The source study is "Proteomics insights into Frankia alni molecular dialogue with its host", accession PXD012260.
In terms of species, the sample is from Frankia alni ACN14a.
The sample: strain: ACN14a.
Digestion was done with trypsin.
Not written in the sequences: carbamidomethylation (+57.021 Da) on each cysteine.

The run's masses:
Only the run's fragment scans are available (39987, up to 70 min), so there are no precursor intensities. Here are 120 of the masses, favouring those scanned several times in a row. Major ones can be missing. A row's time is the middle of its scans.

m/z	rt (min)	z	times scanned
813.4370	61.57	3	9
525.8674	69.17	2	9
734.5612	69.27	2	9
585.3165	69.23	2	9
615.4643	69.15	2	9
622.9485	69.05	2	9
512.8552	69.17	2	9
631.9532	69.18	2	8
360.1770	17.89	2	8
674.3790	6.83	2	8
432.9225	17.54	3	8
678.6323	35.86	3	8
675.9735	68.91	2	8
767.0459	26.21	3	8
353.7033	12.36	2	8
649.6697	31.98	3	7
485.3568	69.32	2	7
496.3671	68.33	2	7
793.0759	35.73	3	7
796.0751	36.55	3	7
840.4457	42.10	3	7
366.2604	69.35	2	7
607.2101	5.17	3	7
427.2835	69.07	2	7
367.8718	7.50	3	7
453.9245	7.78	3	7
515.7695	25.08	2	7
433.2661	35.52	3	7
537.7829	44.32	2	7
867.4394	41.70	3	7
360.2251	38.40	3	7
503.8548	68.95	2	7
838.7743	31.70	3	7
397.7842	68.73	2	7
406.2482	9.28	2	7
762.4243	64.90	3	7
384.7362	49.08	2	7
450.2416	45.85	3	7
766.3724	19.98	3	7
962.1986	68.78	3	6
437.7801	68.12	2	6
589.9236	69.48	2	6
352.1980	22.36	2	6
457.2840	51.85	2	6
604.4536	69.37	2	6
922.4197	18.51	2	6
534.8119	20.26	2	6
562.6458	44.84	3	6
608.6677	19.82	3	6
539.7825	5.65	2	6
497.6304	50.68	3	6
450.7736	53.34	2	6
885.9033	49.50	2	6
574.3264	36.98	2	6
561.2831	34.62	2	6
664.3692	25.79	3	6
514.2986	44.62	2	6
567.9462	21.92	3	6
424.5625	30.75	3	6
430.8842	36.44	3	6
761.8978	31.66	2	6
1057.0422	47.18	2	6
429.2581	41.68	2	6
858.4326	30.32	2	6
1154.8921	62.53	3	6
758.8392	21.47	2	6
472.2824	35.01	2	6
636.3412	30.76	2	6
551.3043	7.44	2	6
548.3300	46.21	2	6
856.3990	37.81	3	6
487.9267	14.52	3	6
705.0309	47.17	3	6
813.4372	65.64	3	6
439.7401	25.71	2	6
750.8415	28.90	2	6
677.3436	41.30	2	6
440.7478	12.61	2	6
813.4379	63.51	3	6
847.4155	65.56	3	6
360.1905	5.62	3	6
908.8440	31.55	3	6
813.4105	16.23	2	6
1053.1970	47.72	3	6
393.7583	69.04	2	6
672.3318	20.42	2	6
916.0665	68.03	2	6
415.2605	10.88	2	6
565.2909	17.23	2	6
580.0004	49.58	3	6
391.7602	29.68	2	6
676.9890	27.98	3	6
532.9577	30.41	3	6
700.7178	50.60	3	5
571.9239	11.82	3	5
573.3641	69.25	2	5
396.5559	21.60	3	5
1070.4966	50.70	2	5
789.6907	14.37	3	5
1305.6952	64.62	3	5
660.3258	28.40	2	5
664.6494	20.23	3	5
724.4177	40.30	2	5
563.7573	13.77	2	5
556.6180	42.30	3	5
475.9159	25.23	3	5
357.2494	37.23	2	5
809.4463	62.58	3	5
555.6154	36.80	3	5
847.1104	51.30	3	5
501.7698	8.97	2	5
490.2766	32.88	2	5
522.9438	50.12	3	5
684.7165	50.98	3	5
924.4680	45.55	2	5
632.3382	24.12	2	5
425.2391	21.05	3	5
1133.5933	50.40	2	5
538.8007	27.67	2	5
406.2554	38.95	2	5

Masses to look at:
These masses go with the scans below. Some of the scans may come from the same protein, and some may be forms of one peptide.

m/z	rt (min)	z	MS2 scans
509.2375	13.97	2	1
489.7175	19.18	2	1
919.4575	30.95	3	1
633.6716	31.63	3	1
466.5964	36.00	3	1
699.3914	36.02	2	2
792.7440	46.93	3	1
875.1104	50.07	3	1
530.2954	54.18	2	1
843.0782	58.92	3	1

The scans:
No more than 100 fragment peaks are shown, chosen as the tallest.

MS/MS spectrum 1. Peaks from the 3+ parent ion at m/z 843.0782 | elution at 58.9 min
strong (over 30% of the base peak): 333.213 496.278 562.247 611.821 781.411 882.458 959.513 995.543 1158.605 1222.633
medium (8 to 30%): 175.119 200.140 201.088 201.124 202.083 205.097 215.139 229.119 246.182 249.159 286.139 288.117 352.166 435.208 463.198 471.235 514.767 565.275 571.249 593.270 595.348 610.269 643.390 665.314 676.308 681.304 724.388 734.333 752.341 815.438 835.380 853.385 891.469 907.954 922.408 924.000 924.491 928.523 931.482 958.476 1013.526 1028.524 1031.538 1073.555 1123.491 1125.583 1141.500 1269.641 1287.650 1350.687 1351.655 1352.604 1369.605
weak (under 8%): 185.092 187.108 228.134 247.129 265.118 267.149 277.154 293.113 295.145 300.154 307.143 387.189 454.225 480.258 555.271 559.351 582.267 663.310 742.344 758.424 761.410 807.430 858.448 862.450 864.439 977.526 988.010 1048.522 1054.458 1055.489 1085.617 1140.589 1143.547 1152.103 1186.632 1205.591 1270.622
Peptide: SPMFFAATSNSVEYLTGEVYSVK (prob. 90%)
Peaks accounted for: b2+ = 185.092; SV internal = 187.108; VE-CO internal = 201.124; SN internal = 202.083; LT internal = 215.139; VE internal = 229.119; y2+ = 246.182; YL-CO internal = 249.159; EY-CO internal = 265.118; FF-CO internal = 267.149; YL internal = 277.154; GEV internal = 286.139; EY internal = 293.113; FF internal = 295.145; y3+ = 333.213; TGEV internal = 387.189; a4+ = 435.208; b4+ = 463.198; y4+ = 496.278; y5+ = 595.348; b5+ = 610.269; PMFFAA internal = 665.314; b6+ = 681.304; y6+ = 724.388; b7-H2O+ = 734.333; b7+ = 752.341; y7+ = 781.411; b8-H2O+ = 835.380; b8+ = 853.385; y8-H2O+ = 864.439; y8+ = 882.458; b9-H2O+ = 922.408; y9-H2O+ = 977.526; y9+ = 995.543; b10+ = 1054.458; b11-H2O+ = 1123.491; y10-H2O+ = 1140.589; b11+ = 1141.500; y10+ = 1158.605; y11-H2O+ = 1269.641; y11-NH3+ = 1270.622; y11+ = 1287.650; b13+ = 1369.605

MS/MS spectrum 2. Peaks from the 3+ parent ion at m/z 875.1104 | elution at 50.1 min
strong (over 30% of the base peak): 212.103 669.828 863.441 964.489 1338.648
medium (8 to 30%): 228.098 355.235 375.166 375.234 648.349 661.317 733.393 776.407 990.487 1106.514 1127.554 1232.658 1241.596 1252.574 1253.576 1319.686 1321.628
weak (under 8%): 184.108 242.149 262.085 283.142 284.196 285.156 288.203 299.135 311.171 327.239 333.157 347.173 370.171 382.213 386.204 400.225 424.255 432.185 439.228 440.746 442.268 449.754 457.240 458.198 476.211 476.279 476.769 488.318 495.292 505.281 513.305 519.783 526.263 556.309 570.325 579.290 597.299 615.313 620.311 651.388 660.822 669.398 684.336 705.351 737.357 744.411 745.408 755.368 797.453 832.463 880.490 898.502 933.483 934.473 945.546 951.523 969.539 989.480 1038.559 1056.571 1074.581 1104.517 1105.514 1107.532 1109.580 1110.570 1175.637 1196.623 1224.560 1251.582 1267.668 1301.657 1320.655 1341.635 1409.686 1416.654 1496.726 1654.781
Peptide: LGIASAGVQTASASAPNYTSQCLSLR (prob. 99%)
Peaks accounted for: PN-CO internal = 184.108; PN internal = 212.103; GIA internal = 242.149; APN internal = 283.142; b3+ = 284.196; y2+ = 288.203; a4+ = 327.239; b4+ = 355.235; SAPN internal = 370.171; PNY internal = 375.166; y3+ = 375.234; GVQT internal = 386.204; b5-H2O+ = 424.255; b5+ = 442.268; y4+ = 488.318; b6-H2O+ = 495.292; b6+ = 513.305; b7+ = 570.325; y5+ = 648.349; b8-H2O+ = 651.388; y11-H2O++ = 660.822; y11-NH3++ = 661.317; b8+ = 669.398; y11++ = 669.828; y12++ = 705.351; y6+ = 776.407; b9+ = 797.453; y7+ = 863.441; b10-H2O+ = 880.490; b10+ = 898.502; b11-H2O+ = 951.523; y8+ = 964.489; b11+ = 969.539; b12-H2O+ = 1038.559; b12+ = 1056.571; b13-NH3+ = 1110.570; y9+ = 1127.554; b14-H2O+ = 1196.623; y10-NH3+ = 1224.560; y10+ = 1241.596; b15-H2O+ = 1267.668; y11-NH3+ = 1321.628; y11+ = 1338.648; y12+ = 1409.686; y13+ = 1496.726; y15+ = 1654.781
Probable co-eluting peptide: VANM[+15.9949]SGTELVIDGGMLK, charge 2, m/z 875.94; its peaks: b3+ = 285.156; y5+ = 505.281; y6+ = 620.311; y7+ = 733.393; y8+ = 832.463; y9+ = 945.546; y10+ = 1074.581; y11+ = 1175.637; y12+ = 1232.658; y13+ = 1319.686

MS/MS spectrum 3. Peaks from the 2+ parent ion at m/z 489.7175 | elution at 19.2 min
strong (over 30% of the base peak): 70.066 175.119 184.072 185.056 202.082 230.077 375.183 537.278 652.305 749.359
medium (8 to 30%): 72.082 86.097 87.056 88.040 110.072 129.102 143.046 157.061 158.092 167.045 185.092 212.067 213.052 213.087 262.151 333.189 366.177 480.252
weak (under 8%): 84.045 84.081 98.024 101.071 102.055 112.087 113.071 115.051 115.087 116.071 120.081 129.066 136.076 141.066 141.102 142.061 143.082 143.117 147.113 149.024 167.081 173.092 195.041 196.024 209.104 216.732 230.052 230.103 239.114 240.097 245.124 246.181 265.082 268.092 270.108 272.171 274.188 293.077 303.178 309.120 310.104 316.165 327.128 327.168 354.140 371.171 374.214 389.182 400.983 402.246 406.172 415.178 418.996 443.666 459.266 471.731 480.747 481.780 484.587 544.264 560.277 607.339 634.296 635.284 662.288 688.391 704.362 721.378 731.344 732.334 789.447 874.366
Peptide: NDPDGFASR (prob. 99%)
Peaks accounted for: imm P = 70.066; a1+ = 87.056; imm D = 88.040; imm R-NH3 = 112.087; imm F = 120.081; y1-NH3+ = 158.092; y1+ = 175.119; DP-CO internal = 185.092; a2+ = 202.082; b2-H2O+ = 212.067; b2-NH3+ = 213.052; DP internal = 213.087; b2+ = 230.077; y2-NH3+ = 245.124; y2+ = 262.151; PDG internal = 270.108; b3-H2O+ = 309.120; b3-NH3+ = 310.104; y3-NH3+ = 316.165; b3+ = 327.128; y3+ = 333.189; y7-H2O++ = 366.177; y7++ = 375.183; y4+ = 480.252; y5+ = 537.278; y6-H2O+ = 634.296; y6-NH3+ = 635.284; y6+ = 652.305; y7-H2O+ = 731.344; y7-NH3+ = 732.334; y7+ = 749.359

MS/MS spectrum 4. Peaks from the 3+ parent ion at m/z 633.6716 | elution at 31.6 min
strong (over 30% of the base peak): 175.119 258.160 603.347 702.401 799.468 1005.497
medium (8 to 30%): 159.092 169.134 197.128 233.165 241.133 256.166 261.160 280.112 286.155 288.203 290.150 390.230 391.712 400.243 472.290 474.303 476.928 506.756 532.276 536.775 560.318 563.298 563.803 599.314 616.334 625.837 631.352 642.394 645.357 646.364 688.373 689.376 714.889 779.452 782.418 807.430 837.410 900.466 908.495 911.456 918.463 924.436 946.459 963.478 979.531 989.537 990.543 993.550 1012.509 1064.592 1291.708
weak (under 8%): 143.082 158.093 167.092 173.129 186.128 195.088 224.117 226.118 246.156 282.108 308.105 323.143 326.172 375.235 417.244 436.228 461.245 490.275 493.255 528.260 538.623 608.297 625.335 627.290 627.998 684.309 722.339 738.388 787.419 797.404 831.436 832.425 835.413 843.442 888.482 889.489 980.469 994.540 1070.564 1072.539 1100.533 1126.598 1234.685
Peptide: WVNAHGGIAGHPVEVISR (prob. 98%)
Peaks accounted for: y1-NH3+ = 158.093; imm W = 159.092; y1+ = 175.119; a2+ = 258.160; b2+ = 286.155; PVE internal = 326.172; y3+ = 375.235; y7++ = 400.243; y4+ = 474.303; y16+++ = 538.623; y5+ = 603.347; b5+ = 608.297; p-NH3+++ = 627.998; y13++ = 646.364; y14++ = 714.889; b7+ = 722.339; y7+ = 799.468; y16++ = 807.430; b8+ = 835.413; b10-NH3+ = 946.459; b10+ = 963.478; y9+ = 993.550; y10+ = 1064.592; a11+ = 1072.539; b11+ = 1100.533; y12+ = 1234.685; y13+ = 1291.708
Probable co-eluting peptide: LFSSEAAVTNAR, charge 2, m/z 633.33; its peaks: y2+ = 246.156; b2+ = 261.160; y4+ = 461.245; y5+ = 560.318; y6+ = 631.352; y8+ = 831.436; y9+ = 918.463; y10+ = 1005.497

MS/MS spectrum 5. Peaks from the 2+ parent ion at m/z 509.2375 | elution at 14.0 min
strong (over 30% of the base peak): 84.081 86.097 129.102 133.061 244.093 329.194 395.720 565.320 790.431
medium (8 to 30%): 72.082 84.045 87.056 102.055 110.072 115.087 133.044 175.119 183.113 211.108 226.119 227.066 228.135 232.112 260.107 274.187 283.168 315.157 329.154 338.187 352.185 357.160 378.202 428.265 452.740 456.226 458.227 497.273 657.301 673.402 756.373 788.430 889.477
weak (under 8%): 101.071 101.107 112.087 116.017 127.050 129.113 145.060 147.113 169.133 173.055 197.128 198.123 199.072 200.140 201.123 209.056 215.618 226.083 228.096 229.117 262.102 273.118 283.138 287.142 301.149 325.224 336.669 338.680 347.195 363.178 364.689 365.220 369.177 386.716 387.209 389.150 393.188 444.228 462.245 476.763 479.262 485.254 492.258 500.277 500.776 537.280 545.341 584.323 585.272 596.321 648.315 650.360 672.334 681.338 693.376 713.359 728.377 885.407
Peptide: GDKPVCVEN (prob. 99%)
Peaks accounted for: imm V = 72.082; imm E-H2O = 84.045; imm K-NH3 = 84.081; imm N = 87.056; imm K = 101.107; imm E = 102.055; imm C(cam) = 133.044; y1+ = 133.061; a2+ = 145.060; b2+ = 173.055; y2-H2O+ = 244.093; y2+ = 262.102; b3-H2O+ = 283.138; b3+ = 301.149; KPV internal = 325.224; b6++ = 329.154; PVC internal = 357.160; CVE internal = 389.150; PVCV internal = 456.226; b5-H2O+ = 479.262; KPVC internal = 485.254; b5+ = 497.273; PVCVE internal = 585.272; b6+ = 657.301; a7+ = 728.377; b7+ = 756.373; b8+ = 885.407

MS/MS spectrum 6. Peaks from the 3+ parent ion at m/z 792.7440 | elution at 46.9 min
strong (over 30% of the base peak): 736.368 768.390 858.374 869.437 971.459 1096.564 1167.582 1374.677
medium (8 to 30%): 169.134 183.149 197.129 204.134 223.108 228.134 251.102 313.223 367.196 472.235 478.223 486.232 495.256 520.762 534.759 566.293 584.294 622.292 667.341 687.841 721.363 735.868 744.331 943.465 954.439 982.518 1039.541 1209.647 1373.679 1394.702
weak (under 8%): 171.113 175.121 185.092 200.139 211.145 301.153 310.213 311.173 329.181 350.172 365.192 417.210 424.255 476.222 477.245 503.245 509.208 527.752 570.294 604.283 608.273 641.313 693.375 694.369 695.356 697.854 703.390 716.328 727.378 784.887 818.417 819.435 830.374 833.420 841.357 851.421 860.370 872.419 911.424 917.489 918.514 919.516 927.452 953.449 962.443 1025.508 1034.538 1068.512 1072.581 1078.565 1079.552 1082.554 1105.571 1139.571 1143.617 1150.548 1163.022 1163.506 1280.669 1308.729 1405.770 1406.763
Peptide: SYVEQHNIPVIGGITTTAQYGK (prob. 99%)
Peaks accounted for: PV-CO internal = 169.134; IG internal = 171.113; IP-CO internal = 183.149; PV internal = 197.129; NI-CO internal = 200.139; y2+ = 204.134; IP internal = 211.145; a2+ = 223.108; NI internal = 228.134; b2+ = 251.102; TAQ internal = 301.153; IPV internal = 310.213; GGIT internal = 329.181; b3+ = 350.172; HNI internal = 365.192; y3+ = 367.196; NIPV internal = 424.255; y4-H2O+ = 477.245; b8++ = 486.232; y4+ = 495.256; EQHN internal = 509.208; b9++ = 534.759; y5+ = 566.293; b10++ = 584.294; y6+ = 667.341; b13++ = 697.854; y14++ = 703.390; b6+ = 744.331; y7+ = 768.390; a7+ = 830.374; y8-H2O+ = 851.421; b7+ = 858.374; y8+ = 869.437; a8+ = 943.465; b8-H2O+ = 953.449; b8-NH3+ = 954.439; b8+ = 971.459; y9+ = 982.518; y10+ = 1039.541; b9+ = 1068.512; y11+ = 1096.564; b10-NH3+ = 1150.548; b10+ = 1167.582; y12+ = 1209.647; b11+ = 1280.669; b13+ = 1394.702; y14+ = 1405.770; y14+ isotope = 1406.763

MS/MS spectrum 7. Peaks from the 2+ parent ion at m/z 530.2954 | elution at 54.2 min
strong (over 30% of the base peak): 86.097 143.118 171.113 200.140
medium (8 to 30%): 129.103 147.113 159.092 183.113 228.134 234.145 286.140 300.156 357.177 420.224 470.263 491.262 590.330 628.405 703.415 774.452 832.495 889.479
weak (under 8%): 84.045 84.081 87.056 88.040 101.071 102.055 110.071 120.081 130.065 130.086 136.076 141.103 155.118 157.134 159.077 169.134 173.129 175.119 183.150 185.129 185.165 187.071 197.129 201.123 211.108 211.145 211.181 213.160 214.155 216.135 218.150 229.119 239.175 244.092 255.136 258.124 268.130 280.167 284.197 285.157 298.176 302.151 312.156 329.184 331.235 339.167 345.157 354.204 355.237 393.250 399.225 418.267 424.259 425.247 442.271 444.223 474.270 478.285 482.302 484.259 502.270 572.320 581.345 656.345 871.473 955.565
Peptide: GLDALVAWSK (prob. 99%)
Peaks accounted for: imm K-NH3 = 84.081; imm L/I = 86.097; imm D = 88.040; y1-H2O+ = 129.103; y1-NH3+ = 130.086; a2+ = 143.118; y1+ = 147.113; AL-CO internal = 157.134; DA-CO internal = 159.077; imm W = 159.092; b2+ = 171.113; AL internal = 185.129; LV-CO internal = 185.165; DA internal = 187.071; LD-CO internal = 201.123; LV internal = 213.160; y2-H2O+ = 216.135; LD internal = 229.119; y2+ = 234.145; AW internal = 258.124; b3-H2O+ = 268.130; ALV internal = 284.197; b3+ = 286.140; LDA internal = 300.156; a4+ = 329.184; b4-H2O+ = 339.167; AWS internal = 345.157; ALVA internal = 355.237; b4+ = 357.177; DALV internal = 399.225; y3+ = 420.224; VAWS internal = 444.223; b5+ = 470.263; y4+ = 491.262; y5-H2O+ = 572.320; y5+ = 590.330; y6+ = 703.415; y7+ = 774.452; y8-H2O+ = 871.473; y8+ = 889.479
Probable co-eluting peptide: NIGFPLSLAK, charge 2, m/z 530.31; its peaks: y2+ = 218.150; b2+ = 228.134; b3+ = 285.157; y3+ = 331.235; y4+ = 418.267; y6+ = 628.405; y8+ = 832.495

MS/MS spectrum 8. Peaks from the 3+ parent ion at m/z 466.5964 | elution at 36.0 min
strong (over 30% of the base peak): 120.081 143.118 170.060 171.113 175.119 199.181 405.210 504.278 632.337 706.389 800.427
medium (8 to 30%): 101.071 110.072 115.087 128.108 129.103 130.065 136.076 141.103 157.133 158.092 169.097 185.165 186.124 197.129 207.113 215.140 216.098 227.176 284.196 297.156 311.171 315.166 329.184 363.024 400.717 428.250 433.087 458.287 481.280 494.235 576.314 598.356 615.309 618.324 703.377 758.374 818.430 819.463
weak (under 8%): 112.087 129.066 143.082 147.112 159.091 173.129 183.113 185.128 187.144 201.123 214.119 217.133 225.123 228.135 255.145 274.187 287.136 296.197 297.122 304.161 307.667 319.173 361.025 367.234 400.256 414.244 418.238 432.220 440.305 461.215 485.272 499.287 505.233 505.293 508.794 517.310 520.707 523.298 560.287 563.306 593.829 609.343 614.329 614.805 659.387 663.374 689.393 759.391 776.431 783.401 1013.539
Peptide: AVITNVPAQVTER (prob. 99%)
Peaks accounted for: imm Q = 101.071; imm R-NH3 = 112.087; a2+ = 143.118; y1-NH3+ = 158.092; b2+ = 171.113; y1+ = 175.119; b3+ = 284.196; y2-NH3+ = 287.136; PAQ internal = 297.156; y2+ = 304.161; y5-H2O++ = 307.667; NVP internal = 311.171; TNV internal = 315.166; ITN internal = 329.184; b4-H2O+ = 367.234; y7++ = 400.717; y3+ = 405.210; VITN internal = 428.250; b5-H2O+ = 481.280; b5+ = 499.287; y4+ = 504.278; b6+ = 598.356; y5-NH3+ = 615.309; y5+ = 632.337; y6+ = 703.377; y7-NH3+ = 783.401; y7+ = 800.427; y9+ = 1013.539

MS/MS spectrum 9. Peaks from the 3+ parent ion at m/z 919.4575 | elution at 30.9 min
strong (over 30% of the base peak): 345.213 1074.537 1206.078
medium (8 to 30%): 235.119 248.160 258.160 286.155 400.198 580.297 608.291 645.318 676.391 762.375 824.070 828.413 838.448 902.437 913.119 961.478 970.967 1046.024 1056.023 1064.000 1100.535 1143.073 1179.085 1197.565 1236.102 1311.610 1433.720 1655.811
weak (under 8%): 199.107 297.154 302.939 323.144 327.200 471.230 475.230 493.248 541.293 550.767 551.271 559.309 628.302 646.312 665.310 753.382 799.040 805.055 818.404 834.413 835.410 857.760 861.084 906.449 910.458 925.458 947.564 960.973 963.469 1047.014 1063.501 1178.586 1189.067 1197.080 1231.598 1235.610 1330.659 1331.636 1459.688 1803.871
Peptide: WVNAHGGIAGHPVEVISRDDQGDPTK at M+1 (prob. 99%)
Peaks accounted for: PT internal = 199.107; HP internal = 235.119; y2+ = 248.160; a2+ = 258.160; b2+ = 286.155; NAH internal = 323.144; y3-H2O+ = 327.200; y3+ = 345.213; b3+ = 400.198; b4+ = 471.230; b11++ = 550.767; b11++ isotope = 551.271; a5+ = 580.297; b5+ = 608.291; y6-NH3+ = 628.302; y6+ = 645.318; b6+ = 665.310; b8-NH3+ = 818.404; y24+++ = 824.070; y15++ = 828.413; b8+ = 835.410; b9+ = 906.449; p-H2O+++ = 913.119; y17++ = 925.458; y18++ = 960.973; y18++ isotope = 961.478; b10+ = 963.469; y20++ = 1046.024; b20-H2O++ = 1047.014; b20++ = 1056.023; y21++ = 1074.537; b11+ = 1100.535; y22++ = 1143.073; y23++ = 1178.586; y23++ isotope = 1179.085; b23-H2O++ = 1197.080; b23-NH3++ = 1197.565; b23++ = 1206.078; y11+ = 1231.598; y24++ = 1235.610; y24++ isotope = 1236.102; y12+ = 1330.659; y13+ = 1459.688; y15+ = 1655.811

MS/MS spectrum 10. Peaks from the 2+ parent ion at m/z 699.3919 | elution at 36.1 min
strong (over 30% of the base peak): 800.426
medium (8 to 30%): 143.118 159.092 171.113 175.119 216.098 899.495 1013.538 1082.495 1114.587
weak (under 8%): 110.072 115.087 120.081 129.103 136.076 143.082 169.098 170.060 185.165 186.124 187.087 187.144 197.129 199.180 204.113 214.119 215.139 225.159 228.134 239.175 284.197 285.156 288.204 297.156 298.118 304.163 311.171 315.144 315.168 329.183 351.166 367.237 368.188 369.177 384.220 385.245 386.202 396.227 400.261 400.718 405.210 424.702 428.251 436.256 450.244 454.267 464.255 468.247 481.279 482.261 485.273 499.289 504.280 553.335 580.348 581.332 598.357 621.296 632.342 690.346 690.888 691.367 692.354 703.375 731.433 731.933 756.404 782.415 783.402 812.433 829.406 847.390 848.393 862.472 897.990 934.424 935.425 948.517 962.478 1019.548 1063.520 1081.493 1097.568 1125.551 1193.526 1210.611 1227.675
The same neutral mass as scan 8, at another charge and at about the same time. Shared peaks include scan 8's y2+, y3+, y4+, y5+, y6+, y7+, y7++ and y9+.
Peptide: AVITNVPAQVTER (prob. 99%)
Peaks accounted for: a2+ = 143.118; PA internal = 169.098; b2+ = 171.113; y1+ = 175.119; NV-CO internal = 186.124; IT-CO internal = 187.144; VP internal = 197.129; NV internal = 214.119; IT internal = 215.139; TN internal = 216.098; QV internal = 228.134; b3+ = 284.197; PAQ internal = 297.156; y2+ = 304.163; NVP internal = 311.171; TNV internal = 315.168; ITN internal = 329.183; b4-H2O+ = 367.237; b4+ = 385.245; VPAQ internal = 396.227; y7++ = 400.718; y3+ = 405.210; VITN internal = 428.251; b5-H2O+ = 481.279; b5-NH3+ = 482.261; b5+ = 499.289; y4+ = 504.280; b6-H2O+ = 580.348; b6-NH3+ = 581.332; b6+ = 598.357; y5+ = 632.342; y6+ = 703.375; y7-H2O+ = 782.415; y7-NH3+ = 783.402; y7+ = 800.426; y8+ = 899.495; y9+ = 1013.538; y10-NH3+ = 1097.568; y10+ = 1114.587; y11+ = 1227.675

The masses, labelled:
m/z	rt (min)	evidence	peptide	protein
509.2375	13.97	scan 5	GDKPVCVEN	Branched-chain amino acid transport system substrate-binding protein (Q0RKC3)
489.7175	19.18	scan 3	NDPDGFASR	Branched-chain amino acid transport system substrate-binding protein (Q0RKC3)
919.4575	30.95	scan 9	WVNAHGGIAGHPVEVISRDDQGDPTK at M+1	Branched-chain amino acid transport system substrate-binding protein (Q0RKC3)
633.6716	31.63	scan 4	WVNAHGGIAGHPVEVISR	Branched-chain amino acid transport system substrate-binding protein (Q0RKC3)
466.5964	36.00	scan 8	AVITNVPAQVTER	Branched-chain amino acid transport system substrate-binding protein (Q0RKC3)
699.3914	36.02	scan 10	AVITNVPAQVTER	Branched-chain amino acid transport system substrate-binding protein (Q0RKC3)
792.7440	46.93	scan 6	SYVEQHNIPVIGGITTTAQYGK	Branched-chain amino acid transport system substrate-binding protein (Q0RKC3)
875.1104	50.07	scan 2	LGIASAGVQTASASAPNYTSQCLSLR	Branched-chain amino acid transport system substrate-binding protein (Q0RKC3)
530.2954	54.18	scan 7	GLDALVAWSK	Branched-chain amino acid transport system substrate-binding protein (Q0RKC3)
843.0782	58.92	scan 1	SPMFFAATSNSVEYLTGEVYSVK	Branched-chain amino acid transport system substrate-binding protein (Q0RKC3)

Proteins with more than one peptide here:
- Scans 1, 2, 3, 4, 5, 6, 7, 8, 9 and 10: 9 peptides of Branched-chain amino acid transport system substrate-binding protein (FRAAL3391, Q0RKC3). These scans cover residues 71-106, 137-181, 213-238, 244-256, 318-326 and 398-406 of its 406 residues.